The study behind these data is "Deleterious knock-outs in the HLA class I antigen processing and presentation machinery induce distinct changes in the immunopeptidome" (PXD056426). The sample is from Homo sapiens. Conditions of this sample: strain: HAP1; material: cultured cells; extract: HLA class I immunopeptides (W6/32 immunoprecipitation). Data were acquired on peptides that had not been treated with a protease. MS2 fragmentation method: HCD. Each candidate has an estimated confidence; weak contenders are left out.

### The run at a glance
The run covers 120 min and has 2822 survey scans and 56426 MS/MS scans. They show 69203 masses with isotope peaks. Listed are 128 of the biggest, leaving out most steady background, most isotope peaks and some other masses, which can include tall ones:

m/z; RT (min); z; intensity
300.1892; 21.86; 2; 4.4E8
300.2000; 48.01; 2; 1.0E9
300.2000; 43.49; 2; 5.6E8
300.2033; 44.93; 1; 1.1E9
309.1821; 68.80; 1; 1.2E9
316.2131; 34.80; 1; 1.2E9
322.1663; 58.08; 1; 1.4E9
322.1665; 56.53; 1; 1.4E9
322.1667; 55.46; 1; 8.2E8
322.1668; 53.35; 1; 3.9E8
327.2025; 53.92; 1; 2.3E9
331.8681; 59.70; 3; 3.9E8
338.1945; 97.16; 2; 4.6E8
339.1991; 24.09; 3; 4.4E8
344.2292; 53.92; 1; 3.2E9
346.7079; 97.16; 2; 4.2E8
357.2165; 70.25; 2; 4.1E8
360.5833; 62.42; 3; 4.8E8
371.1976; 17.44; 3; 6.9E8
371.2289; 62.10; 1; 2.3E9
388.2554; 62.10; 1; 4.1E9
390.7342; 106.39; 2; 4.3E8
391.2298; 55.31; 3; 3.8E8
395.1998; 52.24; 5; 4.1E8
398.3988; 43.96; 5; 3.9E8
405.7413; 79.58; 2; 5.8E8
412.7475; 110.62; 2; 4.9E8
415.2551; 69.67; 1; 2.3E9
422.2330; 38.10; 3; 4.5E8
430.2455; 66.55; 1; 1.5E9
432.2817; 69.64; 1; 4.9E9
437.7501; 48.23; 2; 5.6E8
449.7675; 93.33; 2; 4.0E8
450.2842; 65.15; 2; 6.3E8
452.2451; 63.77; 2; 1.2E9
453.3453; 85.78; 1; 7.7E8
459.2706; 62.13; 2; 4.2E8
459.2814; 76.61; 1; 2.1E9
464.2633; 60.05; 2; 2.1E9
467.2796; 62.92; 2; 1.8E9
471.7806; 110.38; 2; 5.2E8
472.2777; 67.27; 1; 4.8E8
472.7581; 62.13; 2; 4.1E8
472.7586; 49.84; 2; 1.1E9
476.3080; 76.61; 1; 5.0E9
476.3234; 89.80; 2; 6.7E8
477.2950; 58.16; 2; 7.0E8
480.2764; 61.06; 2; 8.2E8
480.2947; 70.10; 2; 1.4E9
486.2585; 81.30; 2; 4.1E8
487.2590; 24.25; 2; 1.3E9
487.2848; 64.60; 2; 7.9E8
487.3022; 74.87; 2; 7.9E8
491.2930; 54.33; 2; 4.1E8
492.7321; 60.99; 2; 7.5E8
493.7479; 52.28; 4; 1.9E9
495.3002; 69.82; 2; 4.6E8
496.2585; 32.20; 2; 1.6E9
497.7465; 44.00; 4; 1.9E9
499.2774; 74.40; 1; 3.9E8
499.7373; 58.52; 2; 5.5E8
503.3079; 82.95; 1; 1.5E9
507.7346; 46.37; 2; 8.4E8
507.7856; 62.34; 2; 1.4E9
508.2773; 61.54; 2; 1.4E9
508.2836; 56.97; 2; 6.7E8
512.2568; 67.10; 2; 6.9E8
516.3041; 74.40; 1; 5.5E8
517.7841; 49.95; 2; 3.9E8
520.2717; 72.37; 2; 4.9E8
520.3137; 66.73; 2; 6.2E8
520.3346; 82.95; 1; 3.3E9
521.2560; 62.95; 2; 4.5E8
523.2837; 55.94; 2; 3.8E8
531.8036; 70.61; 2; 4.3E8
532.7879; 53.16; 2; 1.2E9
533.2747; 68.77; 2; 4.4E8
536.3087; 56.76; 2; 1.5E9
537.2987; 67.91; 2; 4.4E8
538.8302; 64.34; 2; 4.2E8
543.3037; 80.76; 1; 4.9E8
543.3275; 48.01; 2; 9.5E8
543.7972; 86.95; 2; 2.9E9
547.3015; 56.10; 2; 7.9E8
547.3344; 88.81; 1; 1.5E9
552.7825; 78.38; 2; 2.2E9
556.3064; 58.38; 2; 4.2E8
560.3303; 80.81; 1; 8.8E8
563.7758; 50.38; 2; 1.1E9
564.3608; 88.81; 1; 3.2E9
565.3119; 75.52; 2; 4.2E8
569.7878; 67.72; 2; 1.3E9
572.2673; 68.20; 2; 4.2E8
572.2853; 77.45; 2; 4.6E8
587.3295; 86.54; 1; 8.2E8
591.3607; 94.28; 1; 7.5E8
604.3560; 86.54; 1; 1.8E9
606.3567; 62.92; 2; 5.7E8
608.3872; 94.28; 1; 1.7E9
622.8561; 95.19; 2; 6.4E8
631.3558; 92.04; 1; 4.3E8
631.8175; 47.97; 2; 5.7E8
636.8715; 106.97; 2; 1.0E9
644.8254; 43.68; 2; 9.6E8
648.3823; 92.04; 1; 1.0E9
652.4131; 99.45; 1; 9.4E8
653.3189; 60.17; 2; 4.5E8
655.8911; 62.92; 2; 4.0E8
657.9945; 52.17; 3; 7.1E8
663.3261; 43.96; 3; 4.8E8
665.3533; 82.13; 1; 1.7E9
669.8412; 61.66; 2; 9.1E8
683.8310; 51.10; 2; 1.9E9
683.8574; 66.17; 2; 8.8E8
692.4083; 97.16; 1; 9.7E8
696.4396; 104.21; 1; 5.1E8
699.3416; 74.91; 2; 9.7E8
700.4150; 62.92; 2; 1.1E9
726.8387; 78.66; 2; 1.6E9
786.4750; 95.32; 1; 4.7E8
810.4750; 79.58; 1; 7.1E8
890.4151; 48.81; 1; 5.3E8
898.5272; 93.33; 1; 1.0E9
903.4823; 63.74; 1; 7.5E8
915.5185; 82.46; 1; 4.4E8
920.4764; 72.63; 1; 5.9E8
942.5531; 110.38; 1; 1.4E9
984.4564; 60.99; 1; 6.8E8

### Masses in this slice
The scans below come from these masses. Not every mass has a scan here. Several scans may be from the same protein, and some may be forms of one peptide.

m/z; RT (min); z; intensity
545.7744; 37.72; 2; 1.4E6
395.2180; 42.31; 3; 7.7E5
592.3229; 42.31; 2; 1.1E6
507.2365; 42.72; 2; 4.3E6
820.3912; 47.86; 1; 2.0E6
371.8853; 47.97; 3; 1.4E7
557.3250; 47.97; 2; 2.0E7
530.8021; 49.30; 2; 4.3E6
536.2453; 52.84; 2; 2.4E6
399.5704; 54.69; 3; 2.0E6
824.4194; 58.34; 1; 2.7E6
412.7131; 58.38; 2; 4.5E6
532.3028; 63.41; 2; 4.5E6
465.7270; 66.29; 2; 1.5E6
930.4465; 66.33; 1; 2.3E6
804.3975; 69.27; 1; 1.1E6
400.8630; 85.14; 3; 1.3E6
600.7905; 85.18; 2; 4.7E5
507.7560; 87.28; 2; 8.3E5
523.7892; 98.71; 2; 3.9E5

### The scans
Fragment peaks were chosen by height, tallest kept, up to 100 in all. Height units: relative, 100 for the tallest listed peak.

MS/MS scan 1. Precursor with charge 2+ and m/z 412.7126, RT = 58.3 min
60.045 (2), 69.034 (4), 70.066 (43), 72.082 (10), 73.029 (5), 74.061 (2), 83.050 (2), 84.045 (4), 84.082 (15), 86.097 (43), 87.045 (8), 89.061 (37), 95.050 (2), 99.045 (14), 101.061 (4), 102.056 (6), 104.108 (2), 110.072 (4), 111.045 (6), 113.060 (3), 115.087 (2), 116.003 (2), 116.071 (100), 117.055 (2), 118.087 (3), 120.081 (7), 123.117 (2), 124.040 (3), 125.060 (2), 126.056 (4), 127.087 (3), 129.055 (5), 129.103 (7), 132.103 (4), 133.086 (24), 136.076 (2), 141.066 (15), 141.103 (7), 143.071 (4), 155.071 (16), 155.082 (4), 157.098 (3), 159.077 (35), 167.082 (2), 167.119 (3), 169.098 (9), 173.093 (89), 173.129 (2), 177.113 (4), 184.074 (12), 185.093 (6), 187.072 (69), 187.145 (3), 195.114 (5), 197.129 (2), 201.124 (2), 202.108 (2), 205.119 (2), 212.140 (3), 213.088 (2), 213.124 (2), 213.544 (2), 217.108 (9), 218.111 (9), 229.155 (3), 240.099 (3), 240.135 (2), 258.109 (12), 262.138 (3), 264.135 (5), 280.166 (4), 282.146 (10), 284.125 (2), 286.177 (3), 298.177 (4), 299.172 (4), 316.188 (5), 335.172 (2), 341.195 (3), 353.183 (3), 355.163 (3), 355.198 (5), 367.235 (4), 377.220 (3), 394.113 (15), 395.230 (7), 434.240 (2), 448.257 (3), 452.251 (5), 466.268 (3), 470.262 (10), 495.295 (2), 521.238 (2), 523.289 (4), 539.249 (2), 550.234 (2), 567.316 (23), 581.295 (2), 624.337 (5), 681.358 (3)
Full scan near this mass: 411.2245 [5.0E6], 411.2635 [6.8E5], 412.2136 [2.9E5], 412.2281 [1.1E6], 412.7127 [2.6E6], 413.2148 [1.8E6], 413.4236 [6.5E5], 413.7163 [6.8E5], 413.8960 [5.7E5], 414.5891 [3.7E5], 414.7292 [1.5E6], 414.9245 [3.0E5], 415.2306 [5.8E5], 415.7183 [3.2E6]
Call: GEAPPSLGP 99%
Peak annotations:
116.07  y1+
173.09  y2+
286.18  y3+
470.26  y5+
567.32  y6+
187.07  b2+
258.11  b3+
355.16  b4+
539.25  b6+
155.08  y2-H2O+
355.20  y4-H2O+
452.25  y5-H2O+
240.10  b3-H2O+
521.24  b6-H2O+
159.08  a2+
141.10  int AP-CO
157.10  int PS-CO
167.08  int PS-H2O
167.12  int PP-CO
169.10  int AP
173.13  int SL-CO
185.09  int PS
195.11  int PP
201.12  int SL
264.14  int PPS-H2O
280.17  int PSL-H2O
282.15  int PPS
298.18  int PSL
353.18  int APPS
395.23  int PPSL
60.05  imm. S
70.07  imm. P
84.05  imm. E-H2O
86.10  imm. L/I
102.06  imm. E

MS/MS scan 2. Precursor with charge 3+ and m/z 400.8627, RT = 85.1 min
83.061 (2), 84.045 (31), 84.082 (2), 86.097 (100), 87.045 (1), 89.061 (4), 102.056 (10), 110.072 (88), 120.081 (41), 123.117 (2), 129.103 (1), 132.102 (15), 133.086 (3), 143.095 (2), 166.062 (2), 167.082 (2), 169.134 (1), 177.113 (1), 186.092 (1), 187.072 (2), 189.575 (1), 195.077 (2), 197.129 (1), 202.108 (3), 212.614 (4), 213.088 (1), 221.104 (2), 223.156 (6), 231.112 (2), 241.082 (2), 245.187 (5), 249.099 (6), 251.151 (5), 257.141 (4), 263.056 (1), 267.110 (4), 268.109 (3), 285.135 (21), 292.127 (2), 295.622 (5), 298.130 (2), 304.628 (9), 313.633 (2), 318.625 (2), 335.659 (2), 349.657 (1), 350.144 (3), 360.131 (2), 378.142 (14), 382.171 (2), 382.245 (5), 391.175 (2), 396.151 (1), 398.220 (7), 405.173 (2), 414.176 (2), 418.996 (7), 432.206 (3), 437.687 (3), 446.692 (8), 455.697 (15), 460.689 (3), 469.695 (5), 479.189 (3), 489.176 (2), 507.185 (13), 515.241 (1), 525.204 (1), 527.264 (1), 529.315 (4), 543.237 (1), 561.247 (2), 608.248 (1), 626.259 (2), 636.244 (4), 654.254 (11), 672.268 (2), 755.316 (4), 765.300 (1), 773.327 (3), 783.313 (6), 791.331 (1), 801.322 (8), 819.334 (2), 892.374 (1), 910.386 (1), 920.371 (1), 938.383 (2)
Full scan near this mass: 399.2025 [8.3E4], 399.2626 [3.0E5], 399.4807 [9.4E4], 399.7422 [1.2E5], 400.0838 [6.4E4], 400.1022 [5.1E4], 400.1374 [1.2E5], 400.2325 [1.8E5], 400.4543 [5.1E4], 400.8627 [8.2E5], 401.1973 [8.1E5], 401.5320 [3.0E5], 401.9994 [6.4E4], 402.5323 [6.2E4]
Call: EEHEFFHIL 98%
Peak annotations:
132.10  y1+
245.19  y2+
382.25  y3+
529.32  y4+
396.15  b3+
672.27  b5+
819.33  b6+
527.26  y8-H2O++
241.08  b2-H2O+
378.14  b3-H2O+
189.58  b3-H2O++
507.19  b4-H2O+
654.25  b5-H2O+
801.32  b6-H2O+
938.38  b7-H2O+
469.70  b7-H2O++
102.06  a1+
223.16  int HI-CO
249.10  int EH-H2O
251.15  int HI
257.14  int FH-CO
267.11  int EH
285.14  int FH
398.22  int FHI
414.18  int HEF
432.21  int FFH
561.25  int HEFF
84.05  imm. E-H2O
86.10  imm. L/I
110.07  imm. H
120.08  imm. F

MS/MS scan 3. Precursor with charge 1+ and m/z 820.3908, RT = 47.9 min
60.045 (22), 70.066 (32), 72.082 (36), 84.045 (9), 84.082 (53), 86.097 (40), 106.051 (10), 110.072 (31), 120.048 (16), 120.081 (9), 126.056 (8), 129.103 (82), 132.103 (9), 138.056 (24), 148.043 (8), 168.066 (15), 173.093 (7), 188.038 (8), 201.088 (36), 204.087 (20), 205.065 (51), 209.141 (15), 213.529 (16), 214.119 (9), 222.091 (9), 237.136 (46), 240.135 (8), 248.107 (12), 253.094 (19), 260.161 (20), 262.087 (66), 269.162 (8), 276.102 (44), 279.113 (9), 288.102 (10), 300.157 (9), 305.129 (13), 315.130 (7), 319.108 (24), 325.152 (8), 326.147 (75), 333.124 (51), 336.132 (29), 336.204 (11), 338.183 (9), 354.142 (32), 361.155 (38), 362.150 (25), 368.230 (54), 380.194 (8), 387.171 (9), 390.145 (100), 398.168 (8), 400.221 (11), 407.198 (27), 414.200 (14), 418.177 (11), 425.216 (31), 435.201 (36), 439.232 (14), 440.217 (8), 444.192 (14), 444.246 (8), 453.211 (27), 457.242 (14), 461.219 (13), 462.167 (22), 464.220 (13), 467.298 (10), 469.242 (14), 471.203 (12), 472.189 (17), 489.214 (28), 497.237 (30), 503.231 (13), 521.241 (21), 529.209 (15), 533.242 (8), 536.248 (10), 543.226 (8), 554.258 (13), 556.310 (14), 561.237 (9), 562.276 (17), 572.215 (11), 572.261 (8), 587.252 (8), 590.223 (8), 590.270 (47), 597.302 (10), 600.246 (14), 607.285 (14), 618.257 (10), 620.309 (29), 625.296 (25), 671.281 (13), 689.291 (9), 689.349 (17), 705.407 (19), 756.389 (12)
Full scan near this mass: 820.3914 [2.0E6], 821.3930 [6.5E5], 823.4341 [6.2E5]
Call: AEVGGM[Oxidation]GAL 99%
Peak annotations:
132.10  y1+
260.16  y3+
407.20  y4+
464.22  y5+
521.24  y6+
620.31  y7+
201.09  b2+
300.16  b3+
414.20  b5+
561.24  b6+
618.26  b7+
689.29  b8+
400.22  y5-CH4SO+
457.24  y6-CH4SO+
556.31  y7-CH4SO+
497.24  b6-CH4SO+
543.23  b6-H2O+
554.26  b7-CH4SO+
600.25  b7-H2O+
625.30  b8-CH4SO+
671.28  b8-H2O+
173.09  a2+
533.24  a6+
756.39  parent-CH4SO+
72.08  imm. V
84.05  imm. E-H2O
86.10  imm. L/I

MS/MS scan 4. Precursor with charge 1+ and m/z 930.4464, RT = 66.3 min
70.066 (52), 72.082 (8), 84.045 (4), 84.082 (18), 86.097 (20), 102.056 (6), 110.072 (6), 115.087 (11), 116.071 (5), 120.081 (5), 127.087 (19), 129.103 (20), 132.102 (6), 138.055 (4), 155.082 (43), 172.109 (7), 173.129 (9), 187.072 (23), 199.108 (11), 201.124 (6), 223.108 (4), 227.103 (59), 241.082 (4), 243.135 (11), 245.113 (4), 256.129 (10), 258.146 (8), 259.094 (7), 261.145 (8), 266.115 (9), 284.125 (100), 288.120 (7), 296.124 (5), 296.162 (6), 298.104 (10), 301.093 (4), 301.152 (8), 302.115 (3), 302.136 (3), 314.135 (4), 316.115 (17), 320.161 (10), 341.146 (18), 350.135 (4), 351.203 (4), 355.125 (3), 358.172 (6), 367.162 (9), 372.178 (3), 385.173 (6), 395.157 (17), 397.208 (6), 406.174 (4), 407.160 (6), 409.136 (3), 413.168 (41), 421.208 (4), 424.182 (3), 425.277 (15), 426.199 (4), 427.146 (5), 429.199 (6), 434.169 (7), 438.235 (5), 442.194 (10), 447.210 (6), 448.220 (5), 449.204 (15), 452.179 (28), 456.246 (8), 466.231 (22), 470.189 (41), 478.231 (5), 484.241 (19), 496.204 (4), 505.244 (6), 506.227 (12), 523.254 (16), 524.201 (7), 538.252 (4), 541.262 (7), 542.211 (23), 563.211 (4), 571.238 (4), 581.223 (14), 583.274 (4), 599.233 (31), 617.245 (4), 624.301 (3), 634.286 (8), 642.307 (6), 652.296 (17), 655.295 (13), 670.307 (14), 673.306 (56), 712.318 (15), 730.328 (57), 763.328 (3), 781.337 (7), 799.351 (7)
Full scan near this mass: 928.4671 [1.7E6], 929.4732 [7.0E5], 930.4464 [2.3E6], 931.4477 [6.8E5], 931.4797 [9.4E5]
Call: SLGPEGEEL 99%
Peak annotations:
132.10  y1+
261.15  y2+
447.21  y4+
673.31  y6+
730.33  y7+
201.12  b2+
258.15  b3+
484.24  b5+
541.26  b6+
670.31  b7+
799.35  b8+
243.14  y2-H2O+
372.18  y3-H2O+
429.20  y4-H2O+
655.30  y6-H2O+
712.32  y7-H2O+
466.23  b5-H2O+
523.25  b6-H2O+
652.30  b7-H2O+
781.34  b8-H2O+
173.13  a2+
456.25  a5+
642.31  a7+
266.12  int GPE-H2O
284.13  int GPE
298.10  int EGE-H2O
316.12  int EGE
341.15  int GPEG
397.21  int LGPE
413.17  int PEGE
542.21  int PEGEE
70.07  imm. P
84.05  imm. E-H2O
86.10  imm. L/I
102.06  imm. E

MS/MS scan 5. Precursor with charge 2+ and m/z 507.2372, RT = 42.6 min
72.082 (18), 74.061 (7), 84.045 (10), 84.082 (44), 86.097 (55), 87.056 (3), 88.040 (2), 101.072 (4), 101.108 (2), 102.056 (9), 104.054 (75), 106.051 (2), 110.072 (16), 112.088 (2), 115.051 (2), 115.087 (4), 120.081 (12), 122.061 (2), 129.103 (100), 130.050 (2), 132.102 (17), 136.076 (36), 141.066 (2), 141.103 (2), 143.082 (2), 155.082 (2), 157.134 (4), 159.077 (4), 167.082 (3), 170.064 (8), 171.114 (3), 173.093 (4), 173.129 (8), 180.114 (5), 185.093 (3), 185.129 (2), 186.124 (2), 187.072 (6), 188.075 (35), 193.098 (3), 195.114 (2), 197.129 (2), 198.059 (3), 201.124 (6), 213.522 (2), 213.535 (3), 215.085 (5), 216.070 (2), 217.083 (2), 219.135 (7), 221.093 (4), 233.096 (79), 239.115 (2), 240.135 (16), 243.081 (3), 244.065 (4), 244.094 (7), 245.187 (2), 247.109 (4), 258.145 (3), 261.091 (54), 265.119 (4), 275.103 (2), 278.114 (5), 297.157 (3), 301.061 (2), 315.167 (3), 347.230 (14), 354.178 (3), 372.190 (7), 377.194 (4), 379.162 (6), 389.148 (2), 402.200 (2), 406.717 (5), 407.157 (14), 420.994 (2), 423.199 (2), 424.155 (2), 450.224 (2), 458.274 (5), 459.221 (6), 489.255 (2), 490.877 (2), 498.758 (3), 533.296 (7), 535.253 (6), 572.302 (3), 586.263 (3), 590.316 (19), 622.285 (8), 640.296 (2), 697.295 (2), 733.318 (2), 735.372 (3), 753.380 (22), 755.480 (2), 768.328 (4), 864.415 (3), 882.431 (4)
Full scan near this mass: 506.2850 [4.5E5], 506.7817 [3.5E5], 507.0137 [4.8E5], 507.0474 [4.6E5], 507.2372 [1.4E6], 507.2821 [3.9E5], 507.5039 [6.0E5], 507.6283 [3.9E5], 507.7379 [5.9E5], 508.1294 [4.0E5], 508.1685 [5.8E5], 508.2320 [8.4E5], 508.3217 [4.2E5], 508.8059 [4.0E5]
Call: MEYGGEKSL 99%
Peak annotations:
132.10  y1+
219.14  y2+
347.23  y3+
533.30  y5+
590.32  y6+
753.38  y7+
377.19  y7++
882.43  y8+
261.09  b2+
424.16  b3+
201.12  y2-H2O+
258.15  y5-H2O++
572.30  y6-H2O+
735.37  y7-H2O+
864.42  y8-H2O+
243.08  b2-H2O+
233.10  a2+
87.06  int GG-CO
115.05  int GG
159.08  int GE-CO
187.07  int GE
193.10  int YG-CO
221.09  int YG
244.09  int GGE
278.11  int YGG
297.16  int GEK-H2O
315.17  int GEK
372.19  int GGEK
402.20  int GEKS
407.16  int EYGG
84.05  imm. E-H2O
84.08  imm. K-NH3
86.10  imm. L/I
101.11  imm. K
102.06  imm. E
104.05  imm. M
136.08  imm. Y

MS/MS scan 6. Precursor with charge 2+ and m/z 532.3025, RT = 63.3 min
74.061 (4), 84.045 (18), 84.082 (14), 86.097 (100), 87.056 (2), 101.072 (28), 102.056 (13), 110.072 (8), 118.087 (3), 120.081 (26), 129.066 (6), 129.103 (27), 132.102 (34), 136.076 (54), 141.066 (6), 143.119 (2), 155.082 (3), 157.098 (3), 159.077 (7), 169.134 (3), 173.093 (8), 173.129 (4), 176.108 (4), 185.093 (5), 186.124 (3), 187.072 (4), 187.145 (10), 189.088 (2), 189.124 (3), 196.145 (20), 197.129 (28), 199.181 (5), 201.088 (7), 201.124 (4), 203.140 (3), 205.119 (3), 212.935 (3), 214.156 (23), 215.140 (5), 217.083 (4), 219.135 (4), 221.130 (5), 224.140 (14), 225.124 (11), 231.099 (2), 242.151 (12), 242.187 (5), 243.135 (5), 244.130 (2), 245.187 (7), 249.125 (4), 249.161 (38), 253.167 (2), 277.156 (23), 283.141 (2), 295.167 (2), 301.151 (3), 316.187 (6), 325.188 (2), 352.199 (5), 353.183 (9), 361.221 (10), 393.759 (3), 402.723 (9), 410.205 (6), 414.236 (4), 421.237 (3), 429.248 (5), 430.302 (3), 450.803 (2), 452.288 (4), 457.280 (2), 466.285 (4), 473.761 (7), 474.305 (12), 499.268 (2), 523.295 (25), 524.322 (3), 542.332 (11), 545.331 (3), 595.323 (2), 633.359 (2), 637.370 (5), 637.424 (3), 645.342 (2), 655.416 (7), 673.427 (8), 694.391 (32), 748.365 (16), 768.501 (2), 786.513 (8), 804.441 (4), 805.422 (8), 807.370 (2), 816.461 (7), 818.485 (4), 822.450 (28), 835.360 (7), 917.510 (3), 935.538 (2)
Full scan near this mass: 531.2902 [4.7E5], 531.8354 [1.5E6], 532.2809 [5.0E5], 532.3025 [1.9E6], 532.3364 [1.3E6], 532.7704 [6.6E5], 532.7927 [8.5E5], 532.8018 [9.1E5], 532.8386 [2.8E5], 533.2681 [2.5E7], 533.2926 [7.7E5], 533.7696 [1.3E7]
Call: QLQGYLRSV 99%
Peak annotations:
118.09  y1+
205.12  y2+
361.22  y3+
474.31  y4+
637.37  y5+
694.39  y6+
822.45  y7+
935.54  y8+
242.15  b2+
473.76  b8++
457.28  y4-NH3+
804.44  y7-H2O+
805.42  y7-NH3+
402.72  y7-H2O++
224.14  b2-H2O+
225.12  b2-NH3+
352.20  b3-H2O+
353.18  b3-NH3+
410.21  b4-NH3+
421.24  b7-H2O++
101.07  a1+
214.16  a2+
523.30  parent-H2O++
84.05  imm. Q-NH3
86.10  imm. L/I
136.08  imm. Y
Likely interfering peptide: YLIKDGKLI [z=2] - y1+ 132.10, y2+ 245.19, b2+ 277.16, y4+ 430.30, y5+ 545.33, b5+ 633.36, y6+ 673.43, y7+ 786.51, b7+ 818.49

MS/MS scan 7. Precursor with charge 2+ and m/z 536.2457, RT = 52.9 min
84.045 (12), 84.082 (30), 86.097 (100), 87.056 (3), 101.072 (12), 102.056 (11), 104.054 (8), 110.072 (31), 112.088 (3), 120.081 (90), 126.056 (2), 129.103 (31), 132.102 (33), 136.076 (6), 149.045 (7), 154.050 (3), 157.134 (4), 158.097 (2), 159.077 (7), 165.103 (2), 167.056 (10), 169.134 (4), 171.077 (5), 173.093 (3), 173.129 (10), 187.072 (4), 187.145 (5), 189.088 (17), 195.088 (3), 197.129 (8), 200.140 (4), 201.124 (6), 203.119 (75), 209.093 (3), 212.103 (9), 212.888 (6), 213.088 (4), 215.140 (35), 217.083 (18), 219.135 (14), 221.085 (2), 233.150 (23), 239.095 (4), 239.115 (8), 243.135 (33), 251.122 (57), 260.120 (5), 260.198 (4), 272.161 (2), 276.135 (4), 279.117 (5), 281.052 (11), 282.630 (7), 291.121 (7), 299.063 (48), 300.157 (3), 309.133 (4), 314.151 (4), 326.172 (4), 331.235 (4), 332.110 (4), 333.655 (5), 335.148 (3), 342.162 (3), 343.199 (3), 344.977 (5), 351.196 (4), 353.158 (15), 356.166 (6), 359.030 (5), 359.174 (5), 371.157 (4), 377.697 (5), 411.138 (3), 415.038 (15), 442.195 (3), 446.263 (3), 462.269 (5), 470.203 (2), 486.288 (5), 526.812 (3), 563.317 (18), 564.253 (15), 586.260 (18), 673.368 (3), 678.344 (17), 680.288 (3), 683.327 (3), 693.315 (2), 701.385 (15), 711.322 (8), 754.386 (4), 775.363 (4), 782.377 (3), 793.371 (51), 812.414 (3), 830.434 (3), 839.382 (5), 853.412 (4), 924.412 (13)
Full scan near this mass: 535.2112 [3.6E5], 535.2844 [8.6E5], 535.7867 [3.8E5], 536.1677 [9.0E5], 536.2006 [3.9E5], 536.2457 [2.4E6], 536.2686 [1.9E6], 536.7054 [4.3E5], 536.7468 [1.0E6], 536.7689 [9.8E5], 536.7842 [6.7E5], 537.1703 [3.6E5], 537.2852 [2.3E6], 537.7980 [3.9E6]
Call: FMDDTSRSI 99%
Peak annotations:
132.10  y1+
219.14  y2+
462.27  y4+
563.32  y5+
678.34  y6+
793.37  y7+
924.41  y8+
279.12  b2+
201.12  y2-H2O+
775.36  y7-H2O+
251.12  a2+
332.11  int DDT
86.10  imm. L/I
104.05  imm. M
112.09  imm. R-NH3
120.08  imm. F
Likely interfering peptide: LEEPSADAKL [z=2] - b2+ 243.14, y2+ 260.20, y3+ 331.24, y4+ 446.26, y7+ 701.39, y8+ 830.43

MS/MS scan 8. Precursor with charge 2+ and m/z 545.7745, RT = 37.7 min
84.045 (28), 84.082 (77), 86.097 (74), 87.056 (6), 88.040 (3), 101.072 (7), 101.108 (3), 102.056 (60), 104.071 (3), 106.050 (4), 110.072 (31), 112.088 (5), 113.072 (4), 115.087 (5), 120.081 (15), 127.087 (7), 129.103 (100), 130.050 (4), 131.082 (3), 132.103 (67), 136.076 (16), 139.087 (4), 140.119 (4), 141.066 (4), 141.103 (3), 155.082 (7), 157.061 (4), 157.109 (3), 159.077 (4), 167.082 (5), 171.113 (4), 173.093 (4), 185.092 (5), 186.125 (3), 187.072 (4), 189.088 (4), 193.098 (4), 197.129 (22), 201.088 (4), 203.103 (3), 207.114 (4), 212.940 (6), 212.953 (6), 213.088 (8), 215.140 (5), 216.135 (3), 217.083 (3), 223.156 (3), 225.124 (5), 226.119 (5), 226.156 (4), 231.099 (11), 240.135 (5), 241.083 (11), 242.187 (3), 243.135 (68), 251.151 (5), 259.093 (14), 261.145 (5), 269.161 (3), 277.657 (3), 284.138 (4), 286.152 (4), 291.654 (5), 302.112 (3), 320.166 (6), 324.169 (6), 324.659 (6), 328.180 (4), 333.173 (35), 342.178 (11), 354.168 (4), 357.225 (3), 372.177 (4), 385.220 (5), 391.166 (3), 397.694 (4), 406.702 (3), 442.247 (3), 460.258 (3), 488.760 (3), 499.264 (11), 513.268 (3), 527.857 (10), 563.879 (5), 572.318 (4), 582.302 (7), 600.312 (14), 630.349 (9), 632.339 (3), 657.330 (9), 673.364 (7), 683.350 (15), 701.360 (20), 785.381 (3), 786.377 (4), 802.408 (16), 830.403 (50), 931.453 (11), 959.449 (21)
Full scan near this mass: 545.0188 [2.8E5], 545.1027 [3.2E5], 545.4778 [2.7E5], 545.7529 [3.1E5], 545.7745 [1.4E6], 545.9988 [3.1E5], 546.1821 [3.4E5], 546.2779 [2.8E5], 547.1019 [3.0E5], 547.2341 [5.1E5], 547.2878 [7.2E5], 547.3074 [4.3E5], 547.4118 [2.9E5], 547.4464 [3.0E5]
Call: REVNTTEEL 99%
Peak annotations:
132.10  y1+
261.15  y2+
286.15  b2+
385.22  b3+
499.26  b4+
600.31  b5+
701.36  b6+
830.40  b7+
959.45  b8+
243.14  y2-H2O+
372.18  y3-H2O+
582.30  b5-H2O+
291.65  b5-H2O++
683.35  b6-H2O+
342.18  b6-H2O++
406.70  b7-H2O++
357.23  a3+
572.32  a5+
673.36  a6+
802.41  a7+
931.45  a8+
84.05  imm. E-H2O
86.10  imm. L/I
87.06  imm. N
102.06  imm. E
112.09  imm. R-NH3

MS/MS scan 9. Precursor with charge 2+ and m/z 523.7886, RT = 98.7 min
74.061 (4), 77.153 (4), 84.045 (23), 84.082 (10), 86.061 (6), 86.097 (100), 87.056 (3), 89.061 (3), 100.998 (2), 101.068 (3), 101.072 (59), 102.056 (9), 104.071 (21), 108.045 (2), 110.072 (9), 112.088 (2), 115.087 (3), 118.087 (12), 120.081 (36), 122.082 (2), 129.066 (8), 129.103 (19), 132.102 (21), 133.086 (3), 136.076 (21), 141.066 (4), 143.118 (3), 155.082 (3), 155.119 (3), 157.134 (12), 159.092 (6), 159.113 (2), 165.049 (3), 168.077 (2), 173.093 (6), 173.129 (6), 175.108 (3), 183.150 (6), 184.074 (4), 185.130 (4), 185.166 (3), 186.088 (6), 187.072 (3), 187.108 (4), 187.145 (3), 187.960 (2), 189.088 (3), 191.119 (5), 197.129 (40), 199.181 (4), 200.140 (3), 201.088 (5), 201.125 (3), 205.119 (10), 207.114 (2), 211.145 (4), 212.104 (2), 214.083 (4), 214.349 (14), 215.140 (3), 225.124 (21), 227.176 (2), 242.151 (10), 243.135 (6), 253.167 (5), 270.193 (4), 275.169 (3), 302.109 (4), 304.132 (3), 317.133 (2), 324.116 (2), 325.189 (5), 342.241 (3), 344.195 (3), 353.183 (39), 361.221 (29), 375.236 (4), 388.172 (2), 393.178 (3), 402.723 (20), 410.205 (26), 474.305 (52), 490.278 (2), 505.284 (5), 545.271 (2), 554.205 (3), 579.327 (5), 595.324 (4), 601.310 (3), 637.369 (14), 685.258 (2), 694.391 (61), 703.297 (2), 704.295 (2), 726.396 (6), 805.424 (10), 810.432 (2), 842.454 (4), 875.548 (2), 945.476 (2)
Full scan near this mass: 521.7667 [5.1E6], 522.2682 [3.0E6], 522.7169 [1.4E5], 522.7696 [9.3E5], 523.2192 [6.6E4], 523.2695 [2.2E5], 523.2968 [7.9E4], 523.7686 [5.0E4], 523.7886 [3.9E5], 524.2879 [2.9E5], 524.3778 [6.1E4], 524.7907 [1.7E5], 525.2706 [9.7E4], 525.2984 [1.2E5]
Against scan 6, this peptide measures about 17.03 Da lighter. The peaks in common include that scan's y1+, y2+, y3+, y4+, y5+ and y6+. Moved by the same mass: scan 6's b2+ to 225.12.
Call: [Gln->pyro-Glu]-QLQGYLRSV 99%
Peak annotations:
118.09  y1+
205.12  y2+
361.22  y3+
474.31  y4+
637.37  y5+
694.39  y6+
225.12  b2+
353.18  b3+
410.21  b4+
842.45  b7+
187.11  y2-H2O+
344.20  y3-NH3+
805.42  y7-NH3+
402.72  y7-H2O++
207.11  b2-H2O+
393.18  b4-NH3+
84.05  a1+
197.13  a2+
325.19  a3+
186.09  int QG
242.15  int LQ
270.19  int LR
490.28  int GYLR
86.10  imm. L/I
101.07  imm. Q
112.09  imm. R-NH3
136.08  imm. Y

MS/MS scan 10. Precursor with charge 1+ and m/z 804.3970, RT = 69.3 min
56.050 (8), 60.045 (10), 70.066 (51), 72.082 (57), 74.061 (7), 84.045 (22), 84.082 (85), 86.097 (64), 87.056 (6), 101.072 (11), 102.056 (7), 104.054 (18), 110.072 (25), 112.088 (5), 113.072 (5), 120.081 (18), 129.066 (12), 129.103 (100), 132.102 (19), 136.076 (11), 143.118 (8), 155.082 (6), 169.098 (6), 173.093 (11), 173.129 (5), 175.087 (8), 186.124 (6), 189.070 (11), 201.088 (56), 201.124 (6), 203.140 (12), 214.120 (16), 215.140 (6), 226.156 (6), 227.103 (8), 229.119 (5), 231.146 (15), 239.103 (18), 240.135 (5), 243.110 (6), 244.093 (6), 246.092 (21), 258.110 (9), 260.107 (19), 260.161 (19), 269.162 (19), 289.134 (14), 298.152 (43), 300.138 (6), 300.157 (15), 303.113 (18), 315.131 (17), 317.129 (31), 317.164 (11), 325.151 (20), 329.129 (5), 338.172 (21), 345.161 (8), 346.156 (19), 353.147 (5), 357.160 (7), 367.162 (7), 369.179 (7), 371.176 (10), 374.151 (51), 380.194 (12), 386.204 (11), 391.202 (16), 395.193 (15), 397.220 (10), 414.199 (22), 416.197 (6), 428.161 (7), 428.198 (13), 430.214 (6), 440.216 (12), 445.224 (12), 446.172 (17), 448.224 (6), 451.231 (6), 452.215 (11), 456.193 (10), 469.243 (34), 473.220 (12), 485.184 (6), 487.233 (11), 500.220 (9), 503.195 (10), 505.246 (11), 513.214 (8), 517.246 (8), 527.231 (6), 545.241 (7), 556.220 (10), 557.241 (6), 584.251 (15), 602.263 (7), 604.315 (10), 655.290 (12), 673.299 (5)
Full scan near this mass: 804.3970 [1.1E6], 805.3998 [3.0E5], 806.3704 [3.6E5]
Compared with scan 3, this peptide measures about 15.99 Da lighter. Recurring here: scan 3's b2+, b3+, b5+, y1+ and y3+. Moved by the same mass: that scan's b6+ to 545.24, b7+ to 602.26, b8+ to 673.30, y4+ to 391.20, y5+ to 448.22.
Call: AEVGGMGAL 99%
Peak annotations:
132.10  y1+
203.14  y2+
260.16  y3+
391.20  y4+
448.22  y5+
505.25  y6+
604.32  y7+
201.09  b2+
300.16  b3+
414.20  b5+
545.24  b6+
602.26  b7+
673.30  b8+
527.23  b6-H2O+
584.25  b7-H2O+
655.29  b8-H2O+
173.09  a2+
386.20  a5+
517.25  a6+
214.12  int VGG
246.09  int GGM
260.11  int MGA
303.11  int GGMG
317.13  int GMGA
345.16  int VGGM
72.08  imm. V
84.05  imm. E-H2O
86.10  imm. L/I
102.06  imm. E
104.05  imm. M

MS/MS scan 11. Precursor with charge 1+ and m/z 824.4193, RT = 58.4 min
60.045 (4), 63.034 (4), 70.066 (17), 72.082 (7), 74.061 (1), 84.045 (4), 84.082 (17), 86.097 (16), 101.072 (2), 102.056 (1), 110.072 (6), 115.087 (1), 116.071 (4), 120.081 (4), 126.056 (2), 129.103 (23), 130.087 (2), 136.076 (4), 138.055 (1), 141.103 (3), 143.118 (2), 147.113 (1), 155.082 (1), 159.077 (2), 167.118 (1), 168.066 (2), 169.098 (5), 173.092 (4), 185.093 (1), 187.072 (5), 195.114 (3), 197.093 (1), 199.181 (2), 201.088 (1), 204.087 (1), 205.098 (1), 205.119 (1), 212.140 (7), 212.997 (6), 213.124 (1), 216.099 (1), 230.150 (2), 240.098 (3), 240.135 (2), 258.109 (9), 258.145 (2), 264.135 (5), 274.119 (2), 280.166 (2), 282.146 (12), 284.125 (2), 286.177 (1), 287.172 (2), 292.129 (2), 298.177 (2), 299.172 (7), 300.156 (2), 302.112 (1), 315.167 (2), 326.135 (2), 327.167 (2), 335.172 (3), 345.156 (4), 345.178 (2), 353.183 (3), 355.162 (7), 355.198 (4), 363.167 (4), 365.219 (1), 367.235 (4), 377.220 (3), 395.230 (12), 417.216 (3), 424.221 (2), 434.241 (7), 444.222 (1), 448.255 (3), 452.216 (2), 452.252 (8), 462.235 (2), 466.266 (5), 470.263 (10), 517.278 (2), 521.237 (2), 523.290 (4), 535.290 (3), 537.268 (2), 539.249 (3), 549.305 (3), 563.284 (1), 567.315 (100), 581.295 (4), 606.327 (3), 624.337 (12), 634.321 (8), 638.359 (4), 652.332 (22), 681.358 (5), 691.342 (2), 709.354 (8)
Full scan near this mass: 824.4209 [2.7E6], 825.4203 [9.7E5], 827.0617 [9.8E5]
Same neutral mass as scan 1, at another charge and at about the same time. Recurring here: that scan's b3+, b4+, b6+, y1+, y2+, y3+, y5+ and y6+.
Call: GEAPPSLGP 99%
Peak annotations:
116.07  y1+
173.09  y2+
286.18  y3+
470.26  y5+
567.32  y6+
638.36  y7+
187.07  b2+
258.11  b3+
355.16  b4+
452.22  b5+
539.25  b6+
652.33  b7+
709.35  b8+
155.08  y2-H2O+
355.20  y4-H2O+
452.25  y5-H2O+
549.31  y6-H2O+
521.24  b6-H2O+
634.32  b7-H2O+
691.34  b8-H2O+
159.08  a2+
327.17  a4+
424.22  a5+
624.34  a7+
681.36  a8+
141.10  int AP-CO
167.12  int PP-CO
169.10  int AP
185.09  int PS
195.11  int PP
201.09  int EA
240.14  int SLG-H2O
258.15  int SLG
264.14  int PPS-H2O
280.17  int PSL-H2O
282.15  int PPS
298.18  int PSL
353.18  int APPS
395.23  int PPSL
60.05  imm. S
70.07  imm. P
84.05  imm. E-H2O
86.10  imm. L/I
102.06  imm. E

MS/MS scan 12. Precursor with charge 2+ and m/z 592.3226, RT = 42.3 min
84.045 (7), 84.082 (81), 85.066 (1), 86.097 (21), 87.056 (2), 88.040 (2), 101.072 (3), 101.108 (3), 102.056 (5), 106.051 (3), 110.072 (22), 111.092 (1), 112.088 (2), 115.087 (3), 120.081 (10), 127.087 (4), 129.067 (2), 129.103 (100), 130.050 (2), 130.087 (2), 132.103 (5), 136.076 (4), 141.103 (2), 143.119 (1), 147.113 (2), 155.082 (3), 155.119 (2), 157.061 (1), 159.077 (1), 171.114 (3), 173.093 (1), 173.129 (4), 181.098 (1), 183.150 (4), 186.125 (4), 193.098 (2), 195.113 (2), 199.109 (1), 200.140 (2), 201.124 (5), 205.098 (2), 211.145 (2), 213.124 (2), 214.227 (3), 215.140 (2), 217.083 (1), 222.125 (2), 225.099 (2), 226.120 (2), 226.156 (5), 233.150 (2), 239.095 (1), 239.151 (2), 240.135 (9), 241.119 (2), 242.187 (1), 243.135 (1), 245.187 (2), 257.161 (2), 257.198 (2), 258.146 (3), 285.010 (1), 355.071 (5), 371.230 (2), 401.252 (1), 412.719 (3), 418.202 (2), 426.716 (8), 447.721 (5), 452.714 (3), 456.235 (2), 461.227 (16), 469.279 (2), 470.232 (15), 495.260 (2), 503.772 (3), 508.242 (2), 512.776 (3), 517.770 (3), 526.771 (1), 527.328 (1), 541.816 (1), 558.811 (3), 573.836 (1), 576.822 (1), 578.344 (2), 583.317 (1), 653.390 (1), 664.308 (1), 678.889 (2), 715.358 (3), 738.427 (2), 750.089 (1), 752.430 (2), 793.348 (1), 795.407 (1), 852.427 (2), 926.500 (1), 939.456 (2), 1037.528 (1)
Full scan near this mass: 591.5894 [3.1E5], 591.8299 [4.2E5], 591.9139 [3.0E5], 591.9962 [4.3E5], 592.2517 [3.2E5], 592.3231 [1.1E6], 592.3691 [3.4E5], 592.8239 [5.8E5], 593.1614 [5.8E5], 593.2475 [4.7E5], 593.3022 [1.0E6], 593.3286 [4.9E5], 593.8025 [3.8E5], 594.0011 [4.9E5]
Call: KELESQHSIL 99%
Peak annotations:
132.10  y1+
245.19  y2+
469.28  y4+
926.50  y8+
258.15  b2+
371.23  b3+
715.36  b6+
852.43  b7+
426.72  b7++
939.46  b8+
470.23  b8++
526.77  b9++
795.41  y7-H2O+
1037.53  y9-H2O+
240.14  b2-H2O+
241.12  b2-NH3+
418.20  b7-NH3++
461.23  b8-H2O++
517.77  b9-H2O++
101.11  a1+
583.32  parent-H2O++
84.05  imm. E-H2O
84.08  imm. K-NH3
86.10  imm. L/I
101.07  imm. Q
102.06  imm. E
110.07  imm. H

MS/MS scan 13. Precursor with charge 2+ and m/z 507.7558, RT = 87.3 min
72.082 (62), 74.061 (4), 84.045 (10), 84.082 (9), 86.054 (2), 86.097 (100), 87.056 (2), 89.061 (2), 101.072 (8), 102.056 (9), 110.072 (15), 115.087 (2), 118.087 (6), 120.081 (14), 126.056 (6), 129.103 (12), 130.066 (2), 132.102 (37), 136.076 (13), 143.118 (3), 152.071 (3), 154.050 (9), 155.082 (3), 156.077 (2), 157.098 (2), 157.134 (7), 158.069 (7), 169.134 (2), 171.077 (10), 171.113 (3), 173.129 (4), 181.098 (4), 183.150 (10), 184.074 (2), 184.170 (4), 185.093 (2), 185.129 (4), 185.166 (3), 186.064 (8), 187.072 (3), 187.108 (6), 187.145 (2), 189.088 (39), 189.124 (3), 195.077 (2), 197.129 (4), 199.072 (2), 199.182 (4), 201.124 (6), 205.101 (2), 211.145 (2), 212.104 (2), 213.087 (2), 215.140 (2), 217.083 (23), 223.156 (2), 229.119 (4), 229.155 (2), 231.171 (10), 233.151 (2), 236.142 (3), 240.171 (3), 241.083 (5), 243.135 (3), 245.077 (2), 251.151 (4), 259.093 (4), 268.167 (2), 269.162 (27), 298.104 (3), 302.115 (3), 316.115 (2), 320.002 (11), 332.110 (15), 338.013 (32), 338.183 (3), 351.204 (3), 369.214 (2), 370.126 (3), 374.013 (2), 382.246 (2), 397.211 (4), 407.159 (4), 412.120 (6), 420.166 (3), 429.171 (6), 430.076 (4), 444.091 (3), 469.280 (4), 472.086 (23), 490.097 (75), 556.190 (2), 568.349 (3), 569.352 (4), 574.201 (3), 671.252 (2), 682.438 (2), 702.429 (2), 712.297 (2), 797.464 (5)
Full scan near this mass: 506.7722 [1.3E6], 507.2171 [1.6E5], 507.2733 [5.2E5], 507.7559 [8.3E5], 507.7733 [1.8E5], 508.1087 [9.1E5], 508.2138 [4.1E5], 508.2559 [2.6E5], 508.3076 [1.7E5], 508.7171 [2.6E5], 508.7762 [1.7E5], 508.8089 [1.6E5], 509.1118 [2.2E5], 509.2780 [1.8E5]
Call: EEEEGPIVL 98%
Peak annotations:
132.10  y1+
231.17  y2+
259.09  b2+
574.20  b5+
671.25  b6+
241.08  b2-H2O+
370.13  b3-H2O+
556.19  b5-H2O+
102.06  a1+
268.17  int GPI
298.10  int EEG-H2O
316.12  int EEG
397.21  int EGPI
72.08  imm. V
84.05  imm. E-H2O
86.10  imm. L/I
Likely interfering peptide: SEDLVSIHL [z=2] - b2+ 217.08, y2+ 269.16, b3+ 332.11, y3+ 382.25, y4+ 469.28, y5+ 568.35

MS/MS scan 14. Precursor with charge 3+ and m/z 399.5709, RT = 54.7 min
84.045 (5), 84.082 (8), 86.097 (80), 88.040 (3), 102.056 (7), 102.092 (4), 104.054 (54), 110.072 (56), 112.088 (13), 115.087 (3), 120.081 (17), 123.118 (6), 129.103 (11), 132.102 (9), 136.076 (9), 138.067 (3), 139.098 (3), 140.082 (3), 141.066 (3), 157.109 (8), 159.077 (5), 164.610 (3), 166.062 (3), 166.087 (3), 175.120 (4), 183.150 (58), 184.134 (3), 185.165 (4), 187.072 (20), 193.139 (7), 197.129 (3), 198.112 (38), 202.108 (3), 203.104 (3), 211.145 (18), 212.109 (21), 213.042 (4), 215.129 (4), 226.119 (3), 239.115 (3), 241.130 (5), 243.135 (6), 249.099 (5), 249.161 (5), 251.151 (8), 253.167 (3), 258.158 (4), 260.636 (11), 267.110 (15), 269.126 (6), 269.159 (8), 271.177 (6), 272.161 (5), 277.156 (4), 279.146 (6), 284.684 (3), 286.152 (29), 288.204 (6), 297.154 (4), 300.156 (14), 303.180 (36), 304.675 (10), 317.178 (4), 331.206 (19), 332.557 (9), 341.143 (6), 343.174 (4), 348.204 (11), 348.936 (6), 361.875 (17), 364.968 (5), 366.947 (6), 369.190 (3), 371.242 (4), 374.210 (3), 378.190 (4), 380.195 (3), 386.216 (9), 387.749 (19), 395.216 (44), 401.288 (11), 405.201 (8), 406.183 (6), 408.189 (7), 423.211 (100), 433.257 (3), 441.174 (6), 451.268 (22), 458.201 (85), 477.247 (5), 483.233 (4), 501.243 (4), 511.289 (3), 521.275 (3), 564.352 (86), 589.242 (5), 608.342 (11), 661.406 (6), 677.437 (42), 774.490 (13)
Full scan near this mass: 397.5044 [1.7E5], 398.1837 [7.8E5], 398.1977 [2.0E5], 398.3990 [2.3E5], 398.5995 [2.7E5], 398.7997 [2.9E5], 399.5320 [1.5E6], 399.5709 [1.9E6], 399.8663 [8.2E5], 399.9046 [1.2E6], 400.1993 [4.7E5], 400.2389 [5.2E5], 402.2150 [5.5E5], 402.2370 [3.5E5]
Call: REHPLYLRL 99%
Peak annotations:
132.10  y1+
288.20  y2+
401.29  y3+
564.35  y4+
677.44  y5+
774.49  y6+
387.75  y6++
286.15  b2+
423.21  b3+
212.11  b3++
260.64  b4++
317.18  b5++
271.18  y2-NH3+
269.13  b2-NH3+
405.20  b3-H2O+
406.18  b3-NH3+
203.10  b3-H2O++
258.16  a2+
395.22  a3+
183.15  int PL-CO
211.15  int PL
239.12  int EH-CO
249.10  int EH-H2O
249.16  int LY-CO
267.11  int EH
277.16  int LY
348.20  int HPL
374.21  int PLY
433.26  int YLR
477.25  int EHPL
84.05  imm. E-H2O
86.10  imm. L/I
102.06  imm. E
110.07  imm. H
112.09  imm. R-NH3
136.08  imm. Y

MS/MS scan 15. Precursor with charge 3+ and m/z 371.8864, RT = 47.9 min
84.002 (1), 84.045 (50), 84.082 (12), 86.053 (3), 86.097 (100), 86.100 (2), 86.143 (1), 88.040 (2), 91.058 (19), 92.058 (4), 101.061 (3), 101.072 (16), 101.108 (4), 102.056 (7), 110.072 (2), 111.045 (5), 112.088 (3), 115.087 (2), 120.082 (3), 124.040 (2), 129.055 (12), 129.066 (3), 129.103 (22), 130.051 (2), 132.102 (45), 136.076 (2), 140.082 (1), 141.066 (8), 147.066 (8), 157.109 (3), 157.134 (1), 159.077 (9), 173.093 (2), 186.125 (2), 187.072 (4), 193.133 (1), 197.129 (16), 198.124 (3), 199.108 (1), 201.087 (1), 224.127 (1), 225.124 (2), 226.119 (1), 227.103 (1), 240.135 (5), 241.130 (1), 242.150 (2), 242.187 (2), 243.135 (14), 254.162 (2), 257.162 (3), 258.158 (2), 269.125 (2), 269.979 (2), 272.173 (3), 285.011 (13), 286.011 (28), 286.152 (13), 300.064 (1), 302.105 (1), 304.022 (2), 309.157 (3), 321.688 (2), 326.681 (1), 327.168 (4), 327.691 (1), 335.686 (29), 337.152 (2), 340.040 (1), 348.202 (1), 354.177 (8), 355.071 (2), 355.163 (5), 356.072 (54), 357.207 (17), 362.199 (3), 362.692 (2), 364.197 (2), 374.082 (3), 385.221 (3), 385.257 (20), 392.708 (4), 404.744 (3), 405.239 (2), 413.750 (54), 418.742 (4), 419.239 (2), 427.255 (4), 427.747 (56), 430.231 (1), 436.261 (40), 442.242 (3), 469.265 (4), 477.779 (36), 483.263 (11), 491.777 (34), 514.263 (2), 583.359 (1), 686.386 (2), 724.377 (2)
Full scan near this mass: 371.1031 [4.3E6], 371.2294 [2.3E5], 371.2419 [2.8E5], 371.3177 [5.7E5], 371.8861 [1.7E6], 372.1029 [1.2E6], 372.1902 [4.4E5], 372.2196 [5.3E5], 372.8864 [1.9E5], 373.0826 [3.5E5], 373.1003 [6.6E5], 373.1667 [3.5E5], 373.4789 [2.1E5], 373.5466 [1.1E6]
Call: REVERALQL 99%
Peak annotations:
132.10  y1+
286.15  b2+
385.22  b3+
514.26  b4+
335.69  b5++
427.75  b7++
491.78  b8++
242.15  y2-H2O+
243.14  y2-NH3+
427.26  y4-NH3+
583.36  y5-NH3+
269.13  b2-NH3+
326.68  b5-H2O++
724.38  b6-NH3+
362.20  b6-H2O++
362.69  b6-NH3++
418.74  b7-H2O++
419.24  b7-NH3++
483.26  b8-NH3++
258.16  a2+
84.05  imm. E-H2O
86.10  imm. L/I
101.07  imm. Q
102.06  imm. E
112.09  imm. R-NH3

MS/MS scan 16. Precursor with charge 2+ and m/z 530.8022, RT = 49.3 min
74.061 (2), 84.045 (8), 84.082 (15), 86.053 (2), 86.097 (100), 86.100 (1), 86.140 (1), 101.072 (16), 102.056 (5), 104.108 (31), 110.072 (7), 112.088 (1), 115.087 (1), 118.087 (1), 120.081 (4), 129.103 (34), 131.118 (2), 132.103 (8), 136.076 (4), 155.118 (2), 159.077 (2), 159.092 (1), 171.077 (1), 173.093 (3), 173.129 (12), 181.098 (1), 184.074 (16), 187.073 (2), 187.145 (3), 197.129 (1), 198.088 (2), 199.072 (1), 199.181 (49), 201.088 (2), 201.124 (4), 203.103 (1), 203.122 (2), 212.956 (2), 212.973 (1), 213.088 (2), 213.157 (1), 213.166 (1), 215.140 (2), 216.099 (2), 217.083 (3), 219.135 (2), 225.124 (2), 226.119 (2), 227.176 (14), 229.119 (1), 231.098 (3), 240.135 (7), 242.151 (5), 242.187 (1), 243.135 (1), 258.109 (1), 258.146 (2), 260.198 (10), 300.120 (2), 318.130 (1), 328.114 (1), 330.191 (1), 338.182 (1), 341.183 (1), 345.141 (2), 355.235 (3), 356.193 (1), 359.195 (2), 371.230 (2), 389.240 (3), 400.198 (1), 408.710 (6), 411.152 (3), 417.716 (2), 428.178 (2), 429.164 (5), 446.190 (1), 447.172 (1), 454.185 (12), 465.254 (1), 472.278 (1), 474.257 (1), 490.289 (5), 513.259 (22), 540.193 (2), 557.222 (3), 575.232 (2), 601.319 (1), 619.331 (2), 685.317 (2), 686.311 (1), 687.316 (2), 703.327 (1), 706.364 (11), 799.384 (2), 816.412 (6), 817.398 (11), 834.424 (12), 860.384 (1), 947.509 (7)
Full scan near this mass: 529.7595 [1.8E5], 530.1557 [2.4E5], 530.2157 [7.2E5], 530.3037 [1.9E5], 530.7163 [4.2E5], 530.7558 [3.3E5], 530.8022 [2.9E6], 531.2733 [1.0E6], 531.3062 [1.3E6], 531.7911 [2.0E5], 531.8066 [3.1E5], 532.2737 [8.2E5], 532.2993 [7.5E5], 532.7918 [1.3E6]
Call: ILQSETEKL 99%
Peak annotations:
132.10  y1+
260.20  y2+
389.24  y3+
490.29  y4+
619.33  y5+
706.36  y6+
834.42  y7+
417.72  y7++
947.51  y8+
474.26  y8++
227.18  b2+
355.24  b3+
465.25  b8++
242.19  y2-H2O+
371.23  y3-H2O+
472.28  y4-H2O+
601.32  y5-H2O+
816.41  y7-H2O+
817.40  y7-NH3+
408.71  y7-H2O++
199.18  a2+
198.09  int QS-H2O
199.07  int SE-H2O
203.10  int ET-CO
213.09  int ET-H2O
216.10  int QS
217.08  int SE
231.10  int ET
240.14  int EK-H2O
242.15  int LQ
258.15  int EK
300.12  int SET-H2O
318.13  int SET
341.18  int TEK-H2O
345.14  int QSE
359.20  int TEK
446.19  int QSET
447.17  int SETE
74.06  imm. T
84.05  imm. E-H2O
84.08  imm. K-NH3
86.10  imm. L/I
101.07  imm. Q
102.06  imm. E

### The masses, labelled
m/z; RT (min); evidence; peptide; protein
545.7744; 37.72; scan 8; REVNTTEEL; FEM1A
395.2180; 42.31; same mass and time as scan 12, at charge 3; KELESQHSIL; GCC2
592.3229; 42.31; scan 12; KELESQHSIL; GCC2
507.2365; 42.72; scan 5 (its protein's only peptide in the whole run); MEYGGEKSL; PBK (rests on one peptide)
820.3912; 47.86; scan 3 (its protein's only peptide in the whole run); AEVGGM[Oxidation]GAL; SEC61A2 (rests on one peptide)
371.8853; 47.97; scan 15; REVERALQL; FEM1A
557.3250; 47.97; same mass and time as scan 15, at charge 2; REVERALQL; FEM1A
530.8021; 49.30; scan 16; ILQSETEKL; DLGAP5
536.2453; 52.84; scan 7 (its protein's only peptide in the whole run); FMDDTSRSI; RPS28 (rests on one peptide)
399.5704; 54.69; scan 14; REHPLYLRL; RASSF3
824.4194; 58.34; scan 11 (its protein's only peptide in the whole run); GEAPPSLGP; HDAC10 (rests on one peptide)
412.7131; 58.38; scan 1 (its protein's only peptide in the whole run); GEAPPSLGP; HDAC10 (rests on one peptide)
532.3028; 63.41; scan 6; QLQGYLRSV; RPL6
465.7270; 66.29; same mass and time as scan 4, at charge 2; SLGPEGEEL; CABIN1
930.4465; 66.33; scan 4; SLGPEGEEL; CABIN1
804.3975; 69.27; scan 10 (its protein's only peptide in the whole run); AEVGGMGAL; SEC61A2 (rests on one peptide)
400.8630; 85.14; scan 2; EEHEFFHIL; CNOT8
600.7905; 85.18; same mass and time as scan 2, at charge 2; EEHEFFHIL; CNOT8
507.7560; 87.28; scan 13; EEEEGPIVL; DDX27
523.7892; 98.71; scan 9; [Gln->pyro-Glu]-QLQGYLRSV; RPL6

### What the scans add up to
- Scans 8 and 15: 2 peptides of Protein fem-1 homolog A (FEM1A, Q9BSK4). These scans cover residues 352-360 and 473-481 of its 669 residues.